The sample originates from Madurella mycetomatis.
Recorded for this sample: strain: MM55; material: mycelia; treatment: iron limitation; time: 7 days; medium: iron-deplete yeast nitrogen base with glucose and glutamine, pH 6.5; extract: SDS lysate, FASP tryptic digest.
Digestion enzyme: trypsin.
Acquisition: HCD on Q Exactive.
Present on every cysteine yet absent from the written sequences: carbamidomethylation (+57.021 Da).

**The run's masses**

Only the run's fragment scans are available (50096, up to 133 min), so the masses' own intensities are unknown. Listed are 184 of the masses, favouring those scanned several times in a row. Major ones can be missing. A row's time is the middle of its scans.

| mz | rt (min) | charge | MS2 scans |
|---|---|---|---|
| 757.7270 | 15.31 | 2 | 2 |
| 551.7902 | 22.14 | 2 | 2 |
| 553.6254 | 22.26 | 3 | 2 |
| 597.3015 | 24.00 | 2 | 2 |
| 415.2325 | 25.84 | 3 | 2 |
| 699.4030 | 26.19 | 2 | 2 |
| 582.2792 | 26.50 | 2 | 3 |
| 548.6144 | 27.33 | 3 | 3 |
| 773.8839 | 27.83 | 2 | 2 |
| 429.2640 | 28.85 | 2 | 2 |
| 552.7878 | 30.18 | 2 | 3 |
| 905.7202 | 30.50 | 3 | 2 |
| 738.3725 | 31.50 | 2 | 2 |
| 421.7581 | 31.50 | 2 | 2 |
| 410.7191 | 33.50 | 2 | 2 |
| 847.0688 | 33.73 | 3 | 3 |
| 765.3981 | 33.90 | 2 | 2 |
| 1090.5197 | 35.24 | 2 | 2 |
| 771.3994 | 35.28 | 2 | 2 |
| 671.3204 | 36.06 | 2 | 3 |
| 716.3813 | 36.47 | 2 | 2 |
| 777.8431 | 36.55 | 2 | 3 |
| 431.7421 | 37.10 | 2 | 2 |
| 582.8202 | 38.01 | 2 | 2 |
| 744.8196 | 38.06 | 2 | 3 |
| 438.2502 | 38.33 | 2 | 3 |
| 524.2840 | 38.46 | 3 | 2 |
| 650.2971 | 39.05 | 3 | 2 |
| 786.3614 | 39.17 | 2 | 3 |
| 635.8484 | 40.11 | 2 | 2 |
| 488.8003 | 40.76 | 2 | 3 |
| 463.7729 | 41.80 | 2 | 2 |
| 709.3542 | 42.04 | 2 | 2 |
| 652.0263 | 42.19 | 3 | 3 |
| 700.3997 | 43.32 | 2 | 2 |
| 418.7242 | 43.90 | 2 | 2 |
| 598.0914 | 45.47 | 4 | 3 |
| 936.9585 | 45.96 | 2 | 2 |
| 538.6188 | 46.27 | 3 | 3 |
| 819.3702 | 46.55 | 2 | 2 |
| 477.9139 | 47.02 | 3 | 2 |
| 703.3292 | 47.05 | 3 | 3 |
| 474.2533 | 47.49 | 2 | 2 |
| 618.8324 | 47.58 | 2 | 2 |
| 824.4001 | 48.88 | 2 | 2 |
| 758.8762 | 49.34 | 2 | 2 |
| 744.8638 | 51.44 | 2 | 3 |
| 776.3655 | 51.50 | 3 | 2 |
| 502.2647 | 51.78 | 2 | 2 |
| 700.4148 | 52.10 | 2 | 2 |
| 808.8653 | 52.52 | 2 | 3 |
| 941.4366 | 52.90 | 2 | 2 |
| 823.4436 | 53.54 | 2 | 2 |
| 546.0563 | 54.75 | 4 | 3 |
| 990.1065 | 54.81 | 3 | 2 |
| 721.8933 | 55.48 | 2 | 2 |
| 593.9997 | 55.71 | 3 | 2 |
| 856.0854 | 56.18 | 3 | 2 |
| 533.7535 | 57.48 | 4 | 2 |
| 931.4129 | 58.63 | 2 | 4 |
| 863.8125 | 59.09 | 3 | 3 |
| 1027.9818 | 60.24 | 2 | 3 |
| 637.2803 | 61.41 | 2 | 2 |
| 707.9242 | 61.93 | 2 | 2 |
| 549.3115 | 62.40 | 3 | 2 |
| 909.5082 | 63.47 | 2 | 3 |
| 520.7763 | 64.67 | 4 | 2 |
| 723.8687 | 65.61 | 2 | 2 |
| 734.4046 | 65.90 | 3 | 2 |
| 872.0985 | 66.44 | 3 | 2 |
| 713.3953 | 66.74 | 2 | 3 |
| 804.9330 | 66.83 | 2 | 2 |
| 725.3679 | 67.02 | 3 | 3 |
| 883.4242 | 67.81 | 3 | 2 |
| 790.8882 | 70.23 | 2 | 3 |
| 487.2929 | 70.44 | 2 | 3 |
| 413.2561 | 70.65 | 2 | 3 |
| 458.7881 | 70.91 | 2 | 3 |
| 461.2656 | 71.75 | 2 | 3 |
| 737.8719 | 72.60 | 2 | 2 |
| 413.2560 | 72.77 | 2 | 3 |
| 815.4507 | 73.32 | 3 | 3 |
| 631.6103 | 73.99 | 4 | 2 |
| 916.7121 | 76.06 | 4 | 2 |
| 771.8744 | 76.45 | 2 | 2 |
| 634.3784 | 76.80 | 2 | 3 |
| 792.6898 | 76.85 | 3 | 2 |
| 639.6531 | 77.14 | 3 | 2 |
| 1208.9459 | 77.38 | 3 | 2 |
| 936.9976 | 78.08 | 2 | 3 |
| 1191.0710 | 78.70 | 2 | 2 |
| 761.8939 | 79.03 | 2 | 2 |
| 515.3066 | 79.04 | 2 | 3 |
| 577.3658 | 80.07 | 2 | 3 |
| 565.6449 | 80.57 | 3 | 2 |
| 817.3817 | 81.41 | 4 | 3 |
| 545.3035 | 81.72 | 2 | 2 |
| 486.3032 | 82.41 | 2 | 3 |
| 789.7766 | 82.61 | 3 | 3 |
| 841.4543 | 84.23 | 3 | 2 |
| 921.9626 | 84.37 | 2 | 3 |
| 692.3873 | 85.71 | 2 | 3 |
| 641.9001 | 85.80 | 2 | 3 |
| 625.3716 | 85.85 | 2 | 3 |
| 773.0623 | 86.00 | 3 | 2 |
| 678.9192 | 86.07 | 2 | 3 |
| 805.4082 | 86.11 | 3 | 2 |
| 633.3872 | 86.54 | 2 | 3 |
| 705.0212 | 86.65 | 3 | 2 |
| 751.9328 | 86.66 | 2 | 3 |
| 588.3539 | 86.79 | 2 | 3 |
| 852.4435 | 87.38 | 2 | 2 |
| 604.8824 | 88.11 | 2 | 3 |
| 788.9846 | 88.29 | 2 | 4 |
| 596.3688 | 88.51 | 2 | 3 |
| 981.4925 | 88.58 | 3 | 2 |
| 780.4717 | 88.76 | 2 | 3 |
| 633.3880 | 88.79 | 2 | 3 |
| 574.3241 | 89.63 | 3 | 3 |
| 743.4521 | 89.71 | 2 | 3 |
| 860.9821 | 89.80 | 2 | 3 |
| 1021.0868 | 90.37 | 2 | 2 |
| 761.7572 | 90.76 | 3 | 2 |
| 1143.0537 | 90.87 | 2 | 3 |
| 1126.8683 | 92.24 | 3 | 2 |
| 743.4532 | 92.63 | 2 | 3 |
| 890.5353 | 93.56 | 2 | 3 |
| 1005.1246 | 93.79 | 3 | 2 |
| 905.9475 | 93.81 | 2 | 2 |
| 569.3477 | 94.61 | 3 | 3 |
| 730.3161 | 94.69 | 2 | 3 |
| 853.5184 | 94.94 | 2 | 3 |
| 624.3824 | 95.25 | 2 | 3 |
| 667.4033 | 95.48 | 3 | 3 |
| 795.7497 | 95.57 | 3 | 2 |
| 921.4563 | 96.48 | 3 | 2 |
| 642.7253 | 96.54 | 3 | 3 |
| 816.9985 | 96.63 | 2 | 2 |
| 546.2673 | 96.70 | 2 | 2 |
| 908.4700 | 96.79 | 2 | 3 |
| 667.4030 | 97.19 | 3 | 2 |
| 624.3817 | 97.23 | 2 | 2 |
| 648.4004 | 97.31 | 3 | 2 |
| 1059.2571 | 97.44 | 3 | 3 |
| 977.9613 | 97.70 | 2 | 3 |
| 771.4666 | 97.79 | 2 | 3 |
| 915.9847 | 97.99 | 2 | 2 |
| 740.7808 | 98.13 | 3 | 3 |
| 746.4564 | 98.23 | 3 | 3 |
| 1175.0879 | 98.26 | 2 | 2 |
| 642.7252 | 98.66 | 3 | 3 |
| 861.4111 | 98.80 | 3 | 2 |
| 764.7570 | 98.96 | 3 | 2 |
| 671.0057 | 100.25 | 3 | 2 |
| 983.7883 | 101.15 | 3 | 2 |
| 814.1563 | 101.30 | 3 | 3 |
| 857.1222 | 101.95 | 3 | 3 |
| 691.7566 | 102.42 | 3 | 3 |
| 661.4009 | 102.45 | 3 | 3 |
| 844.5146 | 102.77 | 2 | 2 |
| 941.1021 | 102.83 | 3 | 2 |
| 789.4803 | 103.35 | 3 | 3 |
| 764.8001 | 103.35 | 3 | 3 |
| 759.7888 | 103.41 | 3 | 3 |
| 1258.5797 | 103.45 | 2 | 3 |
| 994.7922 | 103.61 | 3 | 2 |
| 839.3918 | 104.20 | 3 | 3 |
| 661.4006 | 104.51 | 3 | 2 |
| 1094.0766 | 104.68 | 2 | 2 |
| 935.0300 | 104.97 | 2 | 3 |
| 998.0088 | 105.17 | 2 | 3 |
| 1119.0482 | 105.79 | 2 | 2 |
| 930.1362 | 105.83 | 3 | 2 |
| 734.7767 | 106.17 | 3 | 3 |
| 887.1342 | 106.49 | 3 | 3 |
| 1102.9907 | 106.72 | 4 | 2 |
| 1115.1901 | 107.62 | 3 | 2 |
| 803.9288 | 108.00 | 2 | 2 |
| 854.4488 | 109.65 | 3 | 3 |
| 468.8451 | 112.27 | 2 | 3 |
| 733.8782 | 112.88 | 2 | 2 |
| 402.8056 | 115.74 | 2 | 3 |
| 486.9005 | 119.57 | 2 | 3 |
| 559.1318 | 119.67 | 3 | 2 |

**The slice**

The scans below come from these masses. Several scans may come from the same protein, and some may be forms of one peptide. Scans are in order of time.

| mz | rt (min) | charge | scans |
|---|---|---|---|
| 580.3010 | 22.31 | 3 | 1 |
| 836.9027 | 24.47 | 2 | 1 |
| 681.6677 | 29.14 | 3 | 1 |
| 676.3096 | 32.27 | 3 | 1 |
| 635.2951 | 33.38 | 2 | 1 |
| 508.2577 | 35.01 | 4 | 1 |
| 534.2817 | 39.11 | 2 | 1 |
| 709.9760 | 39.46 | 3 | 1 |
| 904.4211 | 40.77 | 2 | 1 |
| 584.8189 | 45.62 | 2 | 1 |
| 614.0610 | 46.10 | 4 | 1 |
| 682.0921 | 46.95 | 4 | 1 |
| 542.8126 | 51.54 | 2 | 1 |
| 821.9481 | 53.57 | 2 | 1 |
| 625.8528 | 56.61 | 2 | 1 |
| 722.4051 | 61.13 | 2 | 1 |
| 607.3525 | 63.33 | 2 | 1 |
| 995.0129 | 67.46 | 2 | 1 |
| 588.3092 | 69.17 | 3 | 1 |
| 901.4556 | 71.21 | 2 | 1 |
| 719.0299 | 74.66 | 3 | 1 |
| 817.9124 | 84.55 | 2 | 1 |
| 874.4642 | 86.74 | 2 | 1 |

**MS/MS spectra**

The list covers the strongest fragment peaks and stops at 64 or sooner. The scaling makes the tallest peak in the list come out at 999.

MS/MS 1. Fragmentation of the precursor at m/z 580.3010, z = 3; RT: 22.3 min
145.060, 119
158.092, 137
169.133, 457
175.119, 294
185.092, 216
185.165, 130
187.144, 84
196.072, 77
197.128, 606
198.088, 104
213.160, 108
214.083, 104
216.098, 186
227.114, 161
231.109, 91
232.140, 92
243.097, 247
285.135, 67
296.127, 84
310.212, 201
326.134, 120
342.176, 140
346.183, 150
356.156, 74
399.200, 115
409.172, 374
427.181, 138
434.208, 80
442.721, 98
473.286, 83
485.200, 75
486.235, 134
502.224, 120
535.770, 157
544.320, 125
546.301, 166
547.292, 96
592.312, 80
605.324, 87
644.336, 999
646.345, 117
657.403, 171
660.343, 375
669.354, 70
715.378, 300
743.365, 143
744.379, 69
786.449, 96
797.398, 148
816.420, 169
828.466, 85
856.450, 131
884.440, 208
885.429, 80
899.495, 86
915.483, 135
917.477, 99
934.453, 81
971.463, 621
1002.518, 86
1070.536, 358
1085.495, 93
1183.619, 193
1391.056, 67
Annotated peaks:
b2 145.060
y1-NH3 158.092
y1 175.119
b3-H2O 214.083
y2 232.140
internal-PVI 310.212
y4 346.183
y8^2+ 399.200
y9-NH3^2+ 434.208
y9^2+ 442.721
y10^2+ 486.235
y11^2+ 535.770
y6 546.301
y12^2+ 592.312
y7 660.343
b7 669.354
y8 797.398
y9 884.440
y10 971.463
y11 1070.536
y12 1183.619
Interpretation: GSSQPVIVSSHNSLGGGR (0.99)
From: F-actin-capping protein subunit alpha (MMYC01_200000, A0A150ASG1)

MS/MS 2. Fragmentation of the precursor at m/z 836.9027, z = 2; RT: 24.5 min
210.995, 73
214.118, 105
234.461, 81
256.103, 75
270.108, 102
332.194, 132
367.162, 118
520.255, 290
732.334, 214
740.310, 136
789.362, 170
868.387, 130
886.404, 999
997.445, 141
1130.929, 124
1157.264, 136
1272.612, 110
Annotated peaks:
b2 214.118
internal-GPD 270.108
y3 332.194
internal-PGPD 367.162
y5 520.255
y7 732.334
y8 789.362
y9-H2O 868.387
y9 886.404
y10-NH3 997.445
Interpretation: VNTSGSLQPGPDGMGQK (0.90)
From: cAMP-dependent protein kinase regulatory subunit (MMYC01_203258, A0A175W6U6)

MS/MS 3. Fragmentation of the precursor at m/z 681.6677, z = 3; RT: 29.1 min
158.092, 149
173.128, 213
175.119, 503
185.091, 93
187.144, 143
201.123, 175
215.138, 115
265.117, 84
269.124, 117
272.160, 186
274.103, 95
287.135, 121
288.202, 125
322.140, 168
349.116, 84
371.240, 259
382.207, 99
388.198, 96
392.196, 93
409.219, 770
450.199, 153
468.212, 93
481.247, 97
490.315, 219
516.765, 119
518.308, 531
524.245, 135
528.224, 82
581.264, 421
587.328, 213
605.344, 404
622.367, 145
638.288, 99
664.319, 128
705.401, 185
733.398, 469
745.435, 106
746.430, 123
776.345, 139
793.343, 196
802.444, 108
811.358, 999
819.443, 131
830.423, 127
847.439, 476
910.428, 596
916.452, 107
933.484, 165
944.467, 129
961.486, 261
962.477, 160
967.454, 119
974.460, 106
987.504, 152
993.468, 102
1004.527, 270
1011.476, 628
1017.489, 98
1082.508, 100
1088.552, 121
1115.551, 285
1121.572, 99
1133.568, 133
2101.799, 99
Annotated peaks:
y1-NH3 158.092
internal-TV-CO 173.128
y1 175.119
internal-LT-CO 187.144
internal-TV 201.123
internal-LT 215.138
internal-NAT-H2O 269.124
internal-ATV 272.160
internal-TGD 274.103
internal-NAT 287.135
b3 371.240
y3-NH3 392.196
y3 409.219
b8^2+ 481.247
a4 490.315
b9^2+ 516.765
b4 518.308
y4 524.245
y5 581.264
b5-H2O 587.328
b5 605.344
a6 705.401
b6 733.398
y7-H2O 793.343
y7 811.358
a7 819.443
b7-NH3 830.423
b7 847.439
y8 910.428
a8 933.484
b8-NH3 944.467
b8 961.486
y9-H2O 993.468
y9 1011.476
y10 1082.508
b10-H2O 1115.551
b10 1133.568
Interpretation: RLTFSQNNATVETGDYAR (0.99)
From: NADPH-dependent 1-acyldihydroxyacetone phosphate reductase (MMYC01_203784, A0A175W823)

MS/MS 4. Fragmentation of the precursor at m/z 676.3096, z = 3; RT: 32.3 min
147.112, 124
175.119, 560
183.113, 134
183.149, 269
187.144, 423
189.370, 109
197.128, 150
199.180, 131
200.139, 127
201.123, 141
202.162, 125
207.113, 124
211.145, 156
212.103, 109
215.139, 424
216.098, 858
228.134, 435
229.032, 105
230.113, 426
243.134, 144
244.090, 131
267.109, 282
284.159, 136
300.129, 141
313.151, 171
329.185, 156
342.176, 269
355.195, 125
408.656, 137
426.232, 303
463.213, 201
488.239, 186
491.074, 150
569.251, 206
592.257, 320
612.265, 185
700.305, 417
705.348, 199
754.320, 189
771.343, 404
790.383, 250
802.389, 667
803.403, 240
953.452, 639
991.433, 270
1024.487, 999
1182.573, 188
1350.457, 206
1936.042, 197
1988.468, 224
Annotated peaks:
y1 147.112
b2 267.109
y4 463.213
y5 592.257
b6 700.305
y6 705.348
b7-NH3 754.320
b7 771.343
y7 802.389
b9 991.433
Interpretation: EHFTNAAYGAYPIENDSK (0.99)
From: F-actin-capping protein subunit alpha (MMYC01_200000, A0A150ASG1)
Likely interfering peptide: TNIAYQNEMIR, 2+, precursor 676.83. Ions: y1 175.119, b2 216.098, b3 329.185, y6 790.383, y7 953.452, y8 1024.487

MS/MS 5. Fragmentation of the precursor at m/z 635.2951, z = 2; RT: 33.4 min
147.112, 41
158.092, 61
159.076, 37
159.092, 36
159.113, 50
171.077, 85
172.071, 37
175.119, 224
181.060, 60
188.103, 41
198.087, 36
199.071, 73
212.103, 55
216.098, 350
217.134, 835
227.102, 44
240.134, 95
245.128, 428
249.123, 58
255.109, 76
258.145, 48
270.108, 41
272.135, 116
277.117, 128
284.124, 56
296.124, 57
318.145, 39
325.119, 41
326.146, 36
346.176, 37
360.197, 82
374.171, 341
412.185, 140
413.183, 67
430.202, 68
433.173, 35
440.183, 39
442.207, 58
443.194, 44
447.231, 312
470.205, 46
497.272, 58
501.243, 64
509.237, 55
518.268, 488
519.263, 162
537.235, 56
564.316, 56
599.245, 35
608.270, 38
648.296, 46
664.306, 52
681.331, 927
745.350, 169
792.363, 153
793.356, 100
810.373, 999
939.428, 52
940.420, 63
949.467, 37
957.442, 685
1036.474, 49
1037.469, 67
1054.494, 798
Annotated peaks:
y1-NH3 158.092
internal-AS 159.076
y1 175.119
a2 188.103
b2-H2O 198.087
b2-NH3 199.071
internal-NP 212.103
b2 216.098
internal-PF-CO 217.134
internal-PF 245.128
internal-FE-CO 249.123
y2-NH3 272.135
internal-FE 277.117
b3-NH3 296.124
y3 360.197
internal-PFE 374.171
y4-NH3 430.202
internal-FEY 440.183
b4-H2O 442.207
b4-NH3 443.194
y4 447.231
y5-NH3 501.243
y5 518.268
internal-PFEY 537.235
internal-PFEYA 608.270
y6-NH3 664.306
y6 681.331
y7-H2O 792.363
y7 810.373
y8-H2O 939.428
y8-NH3 940.420
y8 957.442
y9-NH3 1037.469
y9 1054.494
Interpretation: TNPFEYASANR (0.99)
From: Uncharacterized protein (MMYC01_201132, A0A175WE39)

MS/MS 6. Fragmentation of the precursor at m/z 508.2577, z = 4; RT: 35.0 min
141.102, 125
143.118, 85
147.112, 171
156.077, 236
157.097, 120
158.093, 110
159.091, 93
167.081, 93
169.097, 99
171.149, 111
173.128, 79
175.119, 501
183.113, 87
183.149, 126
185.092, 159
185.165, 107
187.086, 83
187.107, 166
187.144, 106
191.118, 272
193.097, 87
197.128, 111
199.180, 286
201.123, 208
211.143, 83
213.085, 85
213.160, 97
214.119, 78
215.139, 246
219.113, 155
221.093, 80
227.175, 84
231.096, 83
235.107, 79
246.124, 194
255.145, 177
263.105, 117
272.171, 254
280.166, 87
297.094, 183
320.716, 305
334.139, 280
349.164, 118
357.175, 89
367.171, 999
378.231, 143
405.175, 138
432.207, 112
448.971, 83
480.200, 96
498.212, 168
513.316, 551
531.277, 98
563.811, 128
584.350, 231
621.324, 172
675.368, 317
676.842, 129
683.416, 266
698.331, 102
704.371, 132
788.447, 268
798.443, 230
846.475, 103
Annotated peaks:
y1-NH3 158.093
y1 175.119
y2-NH3 255.145
y2 272.171
y5^2+ 320.716
y6^2+ 378.231
b4 432.207
b5 531.277
y9^2+ 563.811
y10^2+ 621.324
y11-H2O^2+ 676.842
Interpretation: TSKDVEEDLEEDRLVPR (0.95)
From: Ribosome biogenesis protein bms1 (MMYC01_202222, A0A175WD66)

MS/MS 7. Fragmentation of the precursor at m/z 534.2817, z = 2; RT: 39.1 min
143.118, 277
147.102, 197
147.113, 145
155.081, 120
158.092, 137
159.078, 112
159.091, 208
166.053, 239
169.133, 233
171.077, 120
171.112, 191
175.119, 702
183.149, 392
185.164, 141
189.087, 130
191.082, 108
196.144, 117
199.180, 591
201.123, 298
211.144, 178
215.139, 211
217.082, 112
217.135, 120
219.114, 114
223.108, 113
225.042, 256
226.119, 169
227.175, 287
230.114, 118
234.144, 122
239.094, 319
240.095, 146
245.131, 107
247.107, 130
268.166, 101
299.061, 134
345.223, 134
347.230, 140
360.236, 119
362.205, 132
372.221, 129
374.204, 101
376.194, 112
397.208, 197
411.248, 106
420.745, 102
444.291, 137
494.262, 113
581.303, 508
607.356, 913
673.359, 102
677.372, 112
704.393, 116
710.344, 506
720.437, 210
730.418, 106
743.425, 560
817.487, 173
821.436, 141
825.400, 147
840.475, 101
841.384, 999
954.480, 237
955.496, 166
Annotated peaks:
y1-NH3 158.092
y1 175.119
a2 199.180
b2 227.175
y3-NH3 376.194
y5 581.303
y6 710.344
y7 841.384
y8 954.480
Interpretation: ILMESTFAR (0.99)
From: cAMP-dependent protein kinase regulatory subunit (MMYC01_203258, A0A175W6U6)

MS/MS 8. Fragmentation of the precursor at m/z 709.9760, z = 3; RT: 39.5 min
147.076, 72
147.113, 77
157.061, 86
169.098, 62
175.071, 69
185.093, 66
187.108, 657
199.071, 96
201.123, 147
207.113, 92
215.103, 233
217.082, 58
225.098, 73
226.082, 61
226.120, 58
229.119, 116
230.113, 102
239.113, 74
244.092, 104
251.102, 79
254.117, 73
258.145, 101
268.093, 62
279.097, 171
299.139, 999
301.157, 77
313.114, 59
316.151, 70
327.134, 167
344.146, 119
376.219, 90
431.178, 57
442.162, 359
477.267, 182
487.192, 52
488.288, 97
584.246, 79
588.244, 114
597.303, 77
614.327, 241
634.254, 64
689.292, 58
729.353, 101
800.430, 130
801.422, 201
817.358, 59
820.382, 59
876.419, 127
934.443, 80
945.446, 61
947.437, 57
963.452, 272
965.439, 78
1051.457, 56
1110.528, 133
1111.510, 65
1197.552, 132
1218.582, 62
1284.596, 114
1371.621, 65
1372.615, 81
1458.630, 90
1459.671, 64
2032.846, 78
Annotated peaks:
internal-SS-CO 147.076
y1 147.113
internal-SS-H2O 157.061
internal-SS 175.071
internal-DV-CO 187.108
internal-ES-H2O 199.071
internal-VE-CO 201.123
internal-DV 215.103
internal-ES 217.082
internal-VE 229.119
internal-TQ 230.113
internal-HT 239.113
internal-YD-CO 251.102
y2-NH3 258.145
internal-YD 279.097
a2 299.139
internal-VES 316.151
b2 327.134
internal-DVE 344.146
y3 376.219
internal-DVES 431.178
b3 442.162
y4 477.267
internal-SFDH 487.192
y5-NH3 597.303
y5 614.327
y6 729.353
y7 876.419
y8-H2O 945.446
y8 963.452
y9 1110.528
y10 1197.552
y11 1284.596
y12 1371.621
y12 iso1 1372.615
Interpretation: YYDVESSSSFSFDHTTQK (0.99)
From: F-actin-capping protein subunit alpha (MMYC01_200000, A0A150ASG1)

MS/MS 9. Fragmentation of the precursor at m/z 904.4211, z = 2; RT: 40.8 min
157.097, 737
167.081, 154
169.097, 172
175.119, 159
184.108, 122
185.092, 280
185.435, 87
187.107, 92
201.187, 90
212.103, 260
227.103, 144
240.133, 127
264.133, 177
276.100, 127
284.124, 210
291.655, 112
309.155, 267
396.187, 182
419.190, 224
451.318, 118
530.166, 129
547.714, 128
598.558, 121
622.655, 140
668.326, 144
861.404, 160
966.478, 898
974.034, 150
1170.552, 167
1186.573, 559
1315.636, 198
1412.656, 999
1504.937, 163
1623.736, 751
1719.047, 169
Annotated peaks:
a2 157.097
b2-H2O 167.081
internal-PA 169.097
y1 175.119
internal-PN-CO 184.108
b2 185.092
internal-PN 212.103
internal-PE 227.103
b3-H2O 264.133
internal-PEG 284.124
internal-PPN 309.155
b4 396.187
y8 966.478
y12 1412.656
Interpretation: SPPNPEGYPAQYNFAR (0.90)
From: cAMP-dependent protein kinase regulatory subunit (MMYC01_203258, A0A175W6U6)

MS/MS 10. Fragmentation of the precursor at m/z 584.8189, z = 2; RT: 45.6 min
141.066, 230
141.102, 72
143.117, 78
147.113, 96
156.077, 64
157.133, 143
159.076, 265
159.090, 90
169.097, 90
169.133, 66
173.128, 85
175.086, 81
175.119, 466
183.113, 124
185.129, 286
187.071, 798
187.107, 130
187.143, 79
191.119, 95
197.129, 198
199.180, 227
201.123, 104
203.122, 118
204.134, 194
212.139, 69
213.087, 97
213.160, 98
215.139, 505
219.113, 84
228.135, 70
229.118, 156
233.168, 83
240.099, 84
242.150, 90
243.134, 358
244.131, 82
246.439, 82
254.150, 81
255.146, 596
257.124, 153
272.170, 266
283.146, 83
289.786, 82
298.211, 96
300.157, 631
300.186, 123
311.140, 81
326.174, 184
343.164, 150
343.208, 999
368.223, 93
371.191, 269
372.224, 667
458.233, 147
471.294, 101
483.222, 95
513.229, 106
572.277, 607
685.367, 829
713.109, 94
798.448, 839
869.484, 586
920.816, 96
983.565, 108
Annotated peaks:
internal-AP-CO 141.102
internal-LA-CO 157.133
a2 159.076
internal-AP 169.097
y1 175.119
internal-LA 185.129
b2 187.071
internal-EL-CO 215.139
internal-LN 228.135
internal-EL 243.134
y2-NH3 255.146
y2 272.170
internal-LAL 298.211
b3 300.157
internal-LND 343.164
y3 343.208
b4 371.191
y4 458.233
y5 572.277
y6 685.367
y7 798.448
y8 869.484
Interpretation: GELALLNDAPR (0.99)
From: cAMP-dependent protein kinase regulatory subunit (MMYC01_203258, A0A175W6U6)

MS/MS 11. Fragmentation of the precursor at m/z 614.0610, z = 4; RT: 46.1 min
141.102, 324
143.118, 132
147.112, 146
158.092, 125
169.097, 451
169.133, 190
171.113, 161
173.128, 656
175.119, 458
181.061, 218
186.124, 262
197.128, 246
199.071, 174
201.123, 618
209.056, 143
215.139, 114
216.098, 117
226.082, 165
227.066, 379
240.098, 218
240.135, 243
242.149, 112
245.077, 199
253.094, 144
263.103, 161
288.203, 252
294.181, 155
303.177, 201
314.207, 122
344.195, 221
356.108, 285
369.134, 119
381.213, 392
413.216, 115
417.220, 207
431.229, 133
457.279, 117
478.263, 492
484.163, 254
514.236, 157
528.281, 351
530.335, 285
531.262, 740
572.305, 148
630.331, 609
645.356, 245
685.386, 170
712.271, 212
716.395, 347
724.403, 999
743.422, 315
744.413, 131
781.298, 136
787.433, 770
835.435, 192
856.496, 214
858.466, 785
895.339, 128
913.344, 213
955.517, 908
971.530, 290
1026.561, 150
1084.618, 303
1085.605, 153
Annotated peaks:
y1-NH3 158.092
y1 175.119
internal-TGG 216.098
y3 303.177
internal-TGGK 344.195
b3 369.134
y4 417.220
b4 484.163
y5-NH3 514.236
y5 531.262
y6 630.331
b6 712.271
y7 743.422
b7-H2O 781.298
y8 856.496
b8-H2O 895.339
b8 913.344
y9 971.530
y10 1084.618
Interpretation: ACHDEVSNITGGKLDILVNNAGR (0.99)
From: NADPH-dependent 1-acyldihydroxyacetone phosphate reductase (MMYC01_203784, A0A175W823)

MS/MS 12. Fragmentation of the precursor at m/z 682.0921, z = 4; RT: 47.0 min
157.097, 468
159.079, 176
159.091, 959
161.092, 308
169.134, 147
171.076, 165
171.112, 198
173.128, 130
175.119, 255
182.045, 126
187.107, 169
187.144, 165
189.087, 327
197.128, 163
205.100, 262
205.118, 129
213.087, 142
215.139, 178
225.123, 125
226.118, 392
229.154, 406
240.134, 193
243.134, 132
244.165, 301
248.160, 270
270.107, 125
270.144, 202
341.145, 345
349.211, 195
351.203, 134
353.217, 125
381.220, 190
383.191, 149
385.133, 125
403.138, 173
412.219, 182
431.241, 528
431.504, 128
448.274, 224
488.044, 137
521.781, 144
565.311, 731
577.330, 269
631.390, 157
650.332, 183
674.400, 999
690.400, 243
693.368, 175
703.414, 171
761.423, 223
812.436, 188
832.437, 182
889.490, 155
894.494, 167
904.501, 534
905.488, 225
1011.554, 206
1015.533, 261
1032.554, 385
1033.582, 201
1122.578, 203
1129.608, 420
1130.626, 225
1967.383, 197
Annotated peaks:
W immonium 159.091
a2 161.092
b2-H2O 171.076
b2 189.087
y2 244.165
b3-H2O 270.144
y3 381.220
internal-PVAD 383.191
internal-PPVH 431.241
y6 674.400
y7 761.423
Interpretation: TSVSAESLKPVADTYDNWSPPVHPK (0.60)
From: cAMP-dependent protein kinase regulatory subunit (MMYC01_203258, A0A175W6U6), if the peptide is right

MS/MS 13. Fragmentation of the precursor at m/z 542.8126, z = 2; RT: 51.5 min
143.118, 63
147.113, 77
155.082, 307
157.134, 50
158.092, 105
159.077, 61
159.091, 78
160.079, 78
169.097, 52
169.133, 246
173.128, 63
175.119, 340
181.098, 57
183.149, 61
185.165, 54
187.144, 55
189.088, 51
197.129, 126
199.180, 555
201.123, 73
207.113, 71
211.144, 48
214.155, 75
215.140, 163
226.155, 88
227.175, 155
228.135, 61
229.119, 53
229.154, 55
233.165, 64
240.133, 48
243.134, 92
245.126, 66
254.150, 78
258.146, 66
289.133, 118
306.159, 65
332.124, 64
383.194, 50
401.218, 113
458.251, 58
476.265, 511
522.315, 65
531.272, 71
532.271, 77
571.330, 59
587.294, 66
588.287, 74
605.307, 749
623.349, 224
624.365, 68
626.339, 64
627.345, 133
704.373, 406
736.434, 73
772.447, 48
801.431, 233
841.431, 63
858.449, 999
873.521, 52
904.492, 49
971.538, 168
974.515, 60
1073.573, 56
Annotated peaks:
internal-GP 155.082
y1-NH3 158.092
internal-PV-CO 169.133
y1 175.119
internal-PV 197.129
a2 199.180
internal-VE-CO 201.123
b2 227.175
internal-VE 229.119
internal-GPV 254.150
y2-NH3 289.133
y2 306.159
internal-GPVE 383.194
y7^2+ 401.218
y4-H2O 458.251
y4 476.265
y5-H2O 587.294
y5-NH3 588.287
y5 605.307
y6 704.373
y7 801.431
y8-NH3 841.431
y8 858.449
y9 971.538
Interpretation: LLGPVEGIMR (0.99)
From: cAMP-dependent protein kinase regulatory subunit (MMYC01_203258, A0A175W6U6)

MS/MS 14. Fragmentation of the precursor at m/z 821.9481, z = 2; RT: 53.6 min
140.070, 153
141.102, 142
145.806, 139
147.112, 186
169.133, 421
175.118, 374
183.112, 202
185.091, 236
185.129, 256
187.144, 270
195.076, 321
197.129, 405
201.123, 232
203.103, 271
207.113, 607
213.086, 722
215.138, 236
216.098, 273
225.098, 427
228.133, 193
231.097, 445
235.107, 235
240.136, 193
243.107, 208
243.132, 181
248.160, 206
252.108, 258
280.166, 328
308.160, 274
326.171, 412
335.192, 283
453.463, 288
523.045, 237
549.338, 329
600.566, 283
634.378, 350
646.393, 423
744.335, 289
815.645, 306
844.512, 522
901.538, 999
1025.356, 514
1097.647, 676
Annotated peaks:
y1 147.112
a2 203.103
b2-H2O 213.086
b2 231.097
b3-H2O 326.171
y3 335.192
y11^2+ 549.338
y6 634.378
y8 844.512
y9 901.538
y11 1097.647
Interpretation: ETISDPVGPITVVTSK (0.90)
From: Ribosome biogenesis protein bms1 (MMYC01_202222, A0A175WD66)

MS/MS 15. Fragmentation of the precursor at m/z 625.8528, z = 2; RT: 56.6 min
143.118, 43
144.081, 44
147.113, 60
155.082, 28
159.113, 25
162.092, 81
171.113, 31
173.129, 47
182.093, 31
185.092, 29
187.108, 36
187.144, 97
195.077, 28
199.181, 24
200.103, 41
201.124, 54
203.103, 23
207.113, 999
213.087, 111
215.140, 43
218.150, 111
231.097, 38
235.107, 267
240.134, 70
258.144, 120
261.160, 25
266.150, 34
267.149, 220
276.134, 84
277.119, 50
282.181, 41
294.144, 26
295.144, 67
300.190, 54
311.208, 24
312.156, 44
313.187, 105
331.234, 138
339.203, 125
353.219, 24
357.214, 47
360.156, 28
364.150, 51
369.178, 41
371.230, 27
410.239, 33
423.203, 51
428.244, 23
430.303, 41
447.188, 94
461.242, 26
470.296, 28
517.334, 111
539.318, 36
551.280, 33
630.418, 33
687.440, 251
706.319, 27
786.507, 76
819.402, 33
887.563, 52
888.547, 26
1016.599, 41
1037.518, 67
Annotated peaks:
internal-GI-CO 143.118
y1 147.113
internal-SV-CO 159.113
internal-GI 171.113
internal-SV 187.108
y2-NH3 201.124
internal-ET-CO 203.103
a2 207.113
internal-ET-H2O 213.087
y2 218.150
internal-ET 231.097
b2 235.107
internal-TVG-H2O 240.134
internal-TVG 258.144
internal-FE 277.119
internal-ISV-H2O 282.181
internal-ISV 300.190
y3 331.234
internal-VGIS 357.214
b3 364.150
internal-TVGI 371.230
y4 430.303
b4-H2O 447.188
y5 517.334
y6 630.418
y7 687.440
y8 786.507
y9 887.563
y10 1016.599
Interpretation: SFETVGISVLAK (0.99)
From: Uncharacterized protein (MMYC01_201132, A0A175WE39)

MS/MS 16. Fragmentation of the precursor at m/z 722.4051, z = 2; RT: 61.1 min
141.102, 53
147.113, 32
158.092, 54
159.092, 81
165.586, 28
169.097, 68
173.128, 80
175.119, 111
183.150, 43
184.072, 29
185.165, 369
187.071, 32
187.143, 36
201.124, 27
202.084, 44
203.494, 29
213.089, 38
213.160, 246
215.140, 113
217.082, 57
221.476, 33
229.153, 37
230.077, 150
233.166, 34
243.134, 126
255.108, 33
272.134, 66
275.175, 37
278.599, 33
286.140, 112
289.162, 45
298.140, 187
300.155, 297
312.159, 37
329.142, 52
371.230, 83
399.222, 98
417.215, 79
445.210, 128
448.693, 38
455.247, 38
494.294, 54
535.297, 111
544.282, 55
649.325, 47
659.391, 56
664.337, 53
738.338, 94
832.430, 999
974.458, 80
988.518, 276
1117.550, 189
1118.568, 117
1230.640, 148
Annotated peaks:
internal-PA-CO 141.102
y1-NH3 158.092
internal-PA 169.097
y1 175.119
a2 185.165
internal-EG 187.071
b2 213.160
internal-IE-CO 215.140
internal-IE 243.134
y2-NH3 272.134
internal-EGV 286.140
y2 289.162
internal-PAE 298.140
internal-IEG 300.155
internal-VIEG 399.222
internal-PAEF 445.210
b5-H2O 494.294
y4 535.297
y5 664.337
y7 832.430
y9 988.518
y10 1117.550
y11 1230.640
Interpretation: LVIEGVPAEFVNR isolated at M+1 (0.99)
From: Ribosome biogenesis protein bms1 (MMYC01_202222, A0A175WD66)

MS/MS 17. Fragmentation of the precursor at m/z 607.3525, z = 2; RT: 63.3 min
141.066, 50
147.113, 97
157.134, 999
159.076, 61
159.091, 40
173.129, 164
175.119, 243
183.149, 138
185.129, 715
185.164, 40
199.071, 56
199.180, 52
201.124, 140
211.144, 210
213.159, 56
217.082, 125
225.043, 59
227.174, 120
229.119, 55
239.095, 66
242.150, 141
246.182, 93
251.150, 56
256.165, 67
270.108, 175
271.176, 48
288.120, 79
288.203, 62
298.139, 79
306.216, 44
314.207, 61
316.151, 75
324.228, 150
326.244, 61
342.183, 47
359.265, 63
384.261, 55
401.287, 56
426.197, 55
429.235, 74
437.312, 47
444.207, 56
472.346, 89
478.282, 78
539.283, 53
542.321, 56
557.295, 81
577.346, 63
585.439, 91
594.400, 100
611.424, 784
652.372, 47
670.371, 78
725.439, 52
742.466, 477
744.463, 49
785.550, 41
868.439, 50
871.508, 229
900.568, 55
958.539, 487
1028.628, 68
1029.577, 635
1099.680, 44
Annotated peaks:
internal-AS-H2O 141.066
a2 157.134
internal-AS 159.076
y1 175.119
internal-PL-CO 183.149
b2 185.129
internal-SE-H2O 199.071
internal-LL-CO 199.180
internal-PL 211.144
internal-SE 217.082
internal-LL 227.174
b3 256.165
internal-ASE-H2O 270.108
y2-NH3 271.176
internal-ASE 288.120
y2 288.203
y5^2+ 306.216
internal-PLL 324.228
internal-MPL 342.183
y3-NH3 384.261
y3 401.287
internal-PLLL 437.312
y5-NH3 594.400
y5 611.424
y6-NH3 725.439
y6 742.466
y7 871.508
y8 958.539
y9 1029.577
Interpretation: ALASEMPLLLR (0.99)
From: NADPH-dependent 1-acyldihydroxyacetone phosphate reductase (MMYC01_203784, A0A175W823)
Likely interfering peptide: LAGADTVLLIVK, 2+, precursor 606.88. Ions: y1 147.113, b3 242.150, y2 246.182, y3 359.265, y4 472.346, y7 785.550, y11 1099.680

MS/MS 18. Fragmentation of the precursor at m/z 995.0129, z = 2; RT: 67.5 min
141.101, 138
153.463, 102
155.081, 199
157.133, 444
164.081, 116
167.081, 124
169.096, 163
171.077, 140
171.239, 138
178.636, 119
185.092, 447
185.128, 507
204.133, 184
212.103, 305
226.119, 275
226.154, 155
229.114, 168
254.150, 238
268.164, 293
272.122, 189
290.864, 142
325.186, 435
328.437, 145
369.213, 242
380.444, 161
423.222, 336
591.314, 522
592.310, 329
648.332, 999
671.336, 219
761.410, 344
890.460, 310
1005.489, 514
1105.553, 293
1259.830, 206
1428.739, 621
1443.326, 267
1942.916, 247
Annotated peaks:
internal-PA-CO 141.101
internal-GP 155.081
a2 157.133
internal-SP-H2O 167.081
internal-PA 169.096
internal-SP 185.092
b2 185.128
internal-PN 212.103
internal-GPA 226.119
b3-H2O 268.164
internal-SSP 272.122
internal-PNL 325.186
b4-H2O 369.213
y3 423.222
y5 591.314
y6 648.332
y7 761.410
y8 890.460
y9 1005.489
y13 1428.739
Interpretation: ALTTSSPNLVDELGPAFEK (0.90)
From: F-actin-capping protein subunit alpha (MMYC01_200000, A0A150ASG1)

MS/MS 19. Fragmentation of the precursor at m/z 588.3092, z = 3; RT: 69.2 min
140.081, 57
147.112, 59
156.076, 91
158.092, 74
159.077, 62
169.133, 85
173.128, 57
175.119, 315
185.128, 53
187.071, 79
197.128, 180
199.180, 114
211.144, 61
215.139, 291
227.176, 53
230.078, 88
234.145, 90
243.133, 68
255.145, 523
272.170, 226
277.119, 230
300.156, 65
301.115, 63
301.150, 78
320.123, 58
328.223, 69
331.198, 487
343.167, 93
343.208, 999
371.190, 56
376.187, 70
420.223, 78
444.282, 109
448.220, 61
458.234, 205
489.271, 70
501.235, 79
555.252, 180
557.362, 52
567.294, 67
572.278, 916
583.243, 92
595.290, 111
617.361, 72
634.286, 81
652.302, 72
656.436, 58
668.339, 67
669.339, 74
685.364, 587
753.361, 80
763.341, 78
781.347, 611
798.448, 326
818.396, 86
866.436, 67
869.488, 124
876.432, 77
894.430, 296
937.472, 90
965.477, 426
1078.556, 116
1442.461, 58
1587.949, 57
Relative to scan 10, the neutral mass is about 594.28 Da heavier. Recurring here: that scan's y1, y2, y3, y4, y5, y6, y7 and y8. Shifted by that mass: scan 10's b2 to 781.347 (b7 here), b3 to 894.430 (b8 here), b4 to 965.477 (b9 here).
Annotated peaks:
y1-NH3 158.092
internal-GE-CO 159.077
y1 175.119
internal-LA 185.128
internal-GE 187.071
internal-LL-CO 199.180
internal-LL 227.176
internal-ND 230.078
y2-NH3 255.145
y2 272.170
internal-GEL 300.156
internal-NDA 301.115
b3 301.150
internal-GDF 320.123
y3 343.208
internal-GELA 371.190
a4 420.223
b4 448.220
y4 458.234
y5-NH3 555.252
a5 567.294
y5 572.278
b5 595.290
b6-H2O 634.286
b6 652.302
y6-NH3 668.339
y6 685.364
a7 753.361
b7-H2O 763.341
b7 781.347
y7 798.448
a8 866.436
y8 869.488
b8-H2O 876.432
b8 894.430
a9 937.472
b9 965.477
b10 1078.556
Interpretation: KGDFFGELALLNDAPR (0.99)
From: cAMP-dependent protein kinase regulatory subunit (MMYC01_203258, A0A175W6U6)
Likely interfering peptide: ELFEVLLPSK, 2+, precursor 587.84. Ions: y1 147.112, y2 234.145, b2 243.133, y3 331.198, y4 444.282, y5 557.362, y6 656.436

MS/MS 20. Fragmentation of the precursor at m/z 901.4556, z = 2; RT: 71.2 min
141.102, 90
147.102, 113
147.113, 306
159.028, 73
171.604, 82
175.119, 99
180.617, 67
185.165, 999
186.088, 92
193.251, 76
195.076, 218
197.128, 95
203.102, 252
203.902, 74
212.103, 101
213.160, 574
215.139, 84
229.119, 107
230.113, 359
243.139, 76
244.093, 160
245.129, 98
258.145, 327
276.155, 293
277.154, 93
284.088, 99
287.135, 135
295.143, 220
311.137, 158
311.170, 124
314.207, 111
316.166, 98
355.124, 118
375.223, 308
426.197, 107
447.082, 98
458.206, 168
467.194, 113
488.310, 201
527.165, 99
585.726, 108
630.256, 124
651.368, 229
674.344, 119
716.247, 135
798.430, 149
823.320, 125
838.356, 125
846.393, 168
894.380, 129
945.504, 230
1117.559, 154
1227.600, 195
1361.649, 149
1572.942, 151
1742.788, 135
Annotated peaks:
y1 147.113
a2 185.165
internal-QG 186.088
internal-IT-H2O 197.128
internal-TQ-H2O 212.103
b2 213.160
internal-IT 215.139
internal-VE 229.119
internal-TQ 230.113
internal-GDA 244.093
y2-H2O 258.145
y2 276.155
internal-YI 277.154
internal-TQG 287.135
internal-FF 295.143
internal-FY 311.137
b3 314.207
y3 375.223
internal-FFY 458.206
internal-GDFF 467.194
y4 488.310
y5 651.368
y6 798.430
y7 945.504
y9 1117.559
Interpretation: VITQGDAGDFFYIVEK (0.99)
From: cAMP-dependent protein kinase regulatory subunit (MMYC01_203258, A0A175W6U6)

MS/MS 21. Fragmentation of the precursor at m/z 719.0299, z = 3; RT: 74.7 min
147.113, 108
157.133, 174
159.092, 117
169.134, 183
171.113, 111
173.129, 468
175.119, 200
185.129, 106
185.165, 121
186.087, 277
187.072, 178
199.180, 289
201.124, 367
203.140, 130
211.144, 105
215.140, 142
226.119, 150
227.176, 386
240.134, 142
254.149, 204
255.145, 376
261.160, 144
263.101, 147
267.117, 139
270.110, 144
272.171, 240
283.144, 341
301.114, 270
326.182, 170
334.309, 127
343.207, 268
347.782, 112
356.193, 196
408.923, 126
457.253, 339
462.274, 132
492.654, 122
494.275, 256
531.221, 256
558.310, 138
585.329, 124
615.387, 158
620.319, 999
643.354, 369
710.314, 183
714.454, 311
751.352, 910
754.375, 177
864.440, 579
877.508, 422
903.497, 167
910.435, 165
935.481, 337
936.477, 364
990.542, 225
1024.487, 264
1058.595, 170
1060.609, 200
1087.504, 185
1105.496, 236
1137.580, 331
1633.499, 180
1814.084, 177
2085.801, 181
Annotated peaks:
y1 175.119
internal-AGG 186.087
b3-H2O 240.134
y2-NH3 255.145
y2 272.171
y3-NH3 326.182
y3 343.207
y4 457.253
y5 620.319
y6 751.352
b9-H2O 754.375
y7 864.440
y8 935.481
y8 iso1 936.477
b12-H2O 1087.504
b12 1105.496
Interpretation: VGTIEAGGSFGELALMYNAPR isolated at M+2 (0.90)
From: cAMP-dependent protein kinase regulatory subunit (MMYC01_203258, A0A175W6U6)

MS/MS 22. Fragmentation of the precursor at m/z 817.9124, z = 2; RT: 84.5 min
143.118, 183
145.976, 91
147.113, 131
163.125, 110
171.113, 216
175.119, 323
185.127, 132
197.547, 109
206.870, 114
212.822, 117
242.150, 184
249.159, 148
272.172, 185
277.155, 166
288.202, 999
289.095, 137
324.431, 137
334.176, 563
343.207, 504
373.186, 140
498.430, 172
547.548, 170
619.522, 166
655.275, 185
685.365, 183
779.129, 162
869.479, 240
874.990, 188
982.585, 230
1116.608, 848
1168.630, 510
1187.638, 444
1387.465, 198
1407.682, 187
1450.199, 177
Compared with scan 19, the neutral mass is about 128.10 Da lighter. Shared peaks include that scan's y1, y2, y3, y6 and y8.
Annotated peaks:
y1 175.119
y2 272.172
y3 343.207
y6 685.365
y8 869.479
y9 982.585
y11 1168.630
Interpretation: GDFFGELALLNDAPR (0.99)
From: cAMP-dependent protein kinase regulatory subunit (MMYC01_203258, A0A175W6U6)

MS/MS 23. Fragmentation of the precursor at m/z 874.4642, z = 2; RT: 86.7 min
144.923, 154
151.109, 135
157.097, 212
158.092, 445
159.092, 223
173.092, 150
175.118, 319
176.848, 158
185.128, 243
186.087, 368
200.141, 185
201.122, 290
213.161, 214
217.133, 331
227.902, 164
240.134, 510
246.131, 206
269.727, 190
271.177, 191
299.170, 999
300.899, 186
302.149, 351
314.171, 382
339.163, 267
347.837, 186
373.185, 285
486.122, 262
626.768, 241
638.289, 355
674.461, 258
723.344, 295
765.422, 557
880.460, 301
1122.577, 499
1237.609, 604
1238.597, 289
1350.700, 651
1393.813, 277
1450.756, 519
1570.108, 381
Annotated peaks:
a2 158.092
y1 175.118
b2 186.087
a3 271.177
b3 299.170
y7 765.422
y8 880.460
y10 1122.577
y11 1237.609
y12 1350.700
Interpretation: NALVLDELDIATSFAR (0.99)
From: MutS protein 1 (MMYC01_207372, A0A175VXM2)

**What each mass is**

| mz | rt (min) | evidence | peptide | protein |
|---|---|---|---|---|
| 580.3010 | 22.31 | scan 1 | GSSQPVIVSSHNSLGGGR | F-actin-capping protein subunit alpha (A0A150ASG1) |
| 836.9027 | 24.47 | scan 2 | VNTSGSLQPGPDGMGQK | cAMP-dependent protein kinase regulatory subunit (A0A175W6U6) |
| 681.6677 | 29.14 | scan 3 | RLTFSQNNATVETGDYAR | NADPH-dependent 1-acyldihydroxyacetone phosphate reductase (A0A175W823) |
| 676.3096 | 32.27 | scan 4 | EHFTNAAYGAYPIENDSK | F-actin-capping protein subunit alpha (A0A150ASG1) |
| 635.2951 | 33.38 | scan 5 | TNPFEYASANR | Uncharacterized protein (A0A175WE39) |
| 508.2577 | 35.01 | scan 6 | TSKDVEEDLEEDRLVPR | Ribosome biogenesis protein bms1 (A0A175WD66) |
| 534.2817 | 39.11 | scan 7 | ILMESTFAR | cAMP-dependent protein kinase regulatory subunit (A0A175W6U6) |
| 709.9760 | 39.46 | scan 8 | YYDVESSSSFSFDHTTQK | F-actin-capping protein subunit alpha (A0A150ASG1) |
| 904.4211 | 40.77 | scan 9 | SPPNPEGYPAQYNFAR | cAMP-dependent protein kinase regulatory subunit (A0A175W6U6) |
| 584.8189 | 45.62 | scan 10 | GELALLNDAPR | cAMP-dependent protein kinase regulatory subunit (A0A175W6U6) |
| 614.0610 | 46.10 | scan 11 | ACHDEVSNITGGKLDILVNNAGR | NADPH-dependent 1-acyldihydroxyacetone phosphate reductase (A0A175W823) |
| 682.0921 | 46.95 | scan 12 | TSVSAESLKPVADTYDNWSPPVHPK (uncertain) | cAMP-dependent protein kinase regulatory subunit (A0A175W6U6), if the peptide is right |
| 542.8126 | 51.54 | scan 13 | LLGPVEGIMR | cAMP-dependent protein kinase regulatory subunit (A0A175W6U6) |
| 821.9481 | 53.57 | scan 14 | ETISDPVGPITVVTSK | Ribosome biogenesis protein bms1 (A0A175WD66) |
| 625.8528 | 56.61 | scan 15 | SFETVGISVLAK | Uncharacterized protein (A0A175WE39) |
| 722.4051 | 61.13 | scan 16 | LVIEGVPAEFVNR isolated at M+1 | Ribosome biogenesis protein bms1 (A0A175WD66) |
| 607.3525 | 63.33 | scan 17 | ALASEMPLLLR | NADPH-dependent 1-acyldihydroxyacetone phosphate reductase (A0A175W823) |
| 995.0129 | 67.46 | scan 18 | ALTTSSPNLVDELGPAFEK | F-actin-capping protein subunit alpha (A0A150ASG1) |
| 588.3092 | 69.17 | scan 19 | KGDFFGELALLNDAPR | cAMP-dependent protein kinase regulatory subunit (A0A175W6U6) |
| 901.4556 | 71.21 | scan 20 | VITQGDAGDFFYIVEK | cAMP-dependent protein kinase regulatory subunit (A0A175W6U6) |
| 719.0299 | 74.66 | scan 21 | VGTIEAGGSFGELALMYNAPR isolated at M+2 | cAMP-dependent protein kinase regulatory subunit (A0A175W6U6) |
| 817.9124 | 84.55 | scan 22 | GDFFGELALLNDAPR | cAMP-dependent protein kinase regulatory subunit (A0A175W6U6) |
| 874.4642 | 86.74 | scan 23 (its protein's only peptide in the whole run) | NALVLDELDIATSFAR | MutS protein 1 (A0A175VXM2) (rests on one peptide) |

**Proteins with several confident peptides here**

- Scans 1, 4, 8 and 18: 4 peptides of F-actin-capping protein subunit alpha (MMYC01_200000, A0A150ASG1). These scans cover residues 3-21, 34-69 and 99-116 of its 247 residues.
- Scans 2, 7, 9, 10, 13, 19, 20, 21 and 22: 9 peptides of cAMP-dependent protein kinase regulatory subunit (MMYC01_203258, A0A175W6U6). These scans cover residues 71-86, 157-172, 179-216, 240-248, 322-337 and 360-369 of its 389 residues. Scan 12 may belong here too.
- Scans 3, 11 and 17: 3 peptides of NADPH-dependent 1-acyldihydroxyacetone phosphate reductase (MMYC01_203784, A0A175W823). These scans cover residues 68-90, 212-229 and 235-245 of its 301 residues.
- Scans 5 and 15: 2 peptides of Uncharacterized protein (MMYC01_201132, A0A175WE39). These scans cover residues 141-152 and 170-180 of its 192 residues.
- Scans 6, 14 and 16: 3 peptides of Ribosome biogenesis protein bms1 (MMYC01_202222, A0A175WD66). These scans cover residues 95-110, 581-597 and 774-786 of its 1158 residues.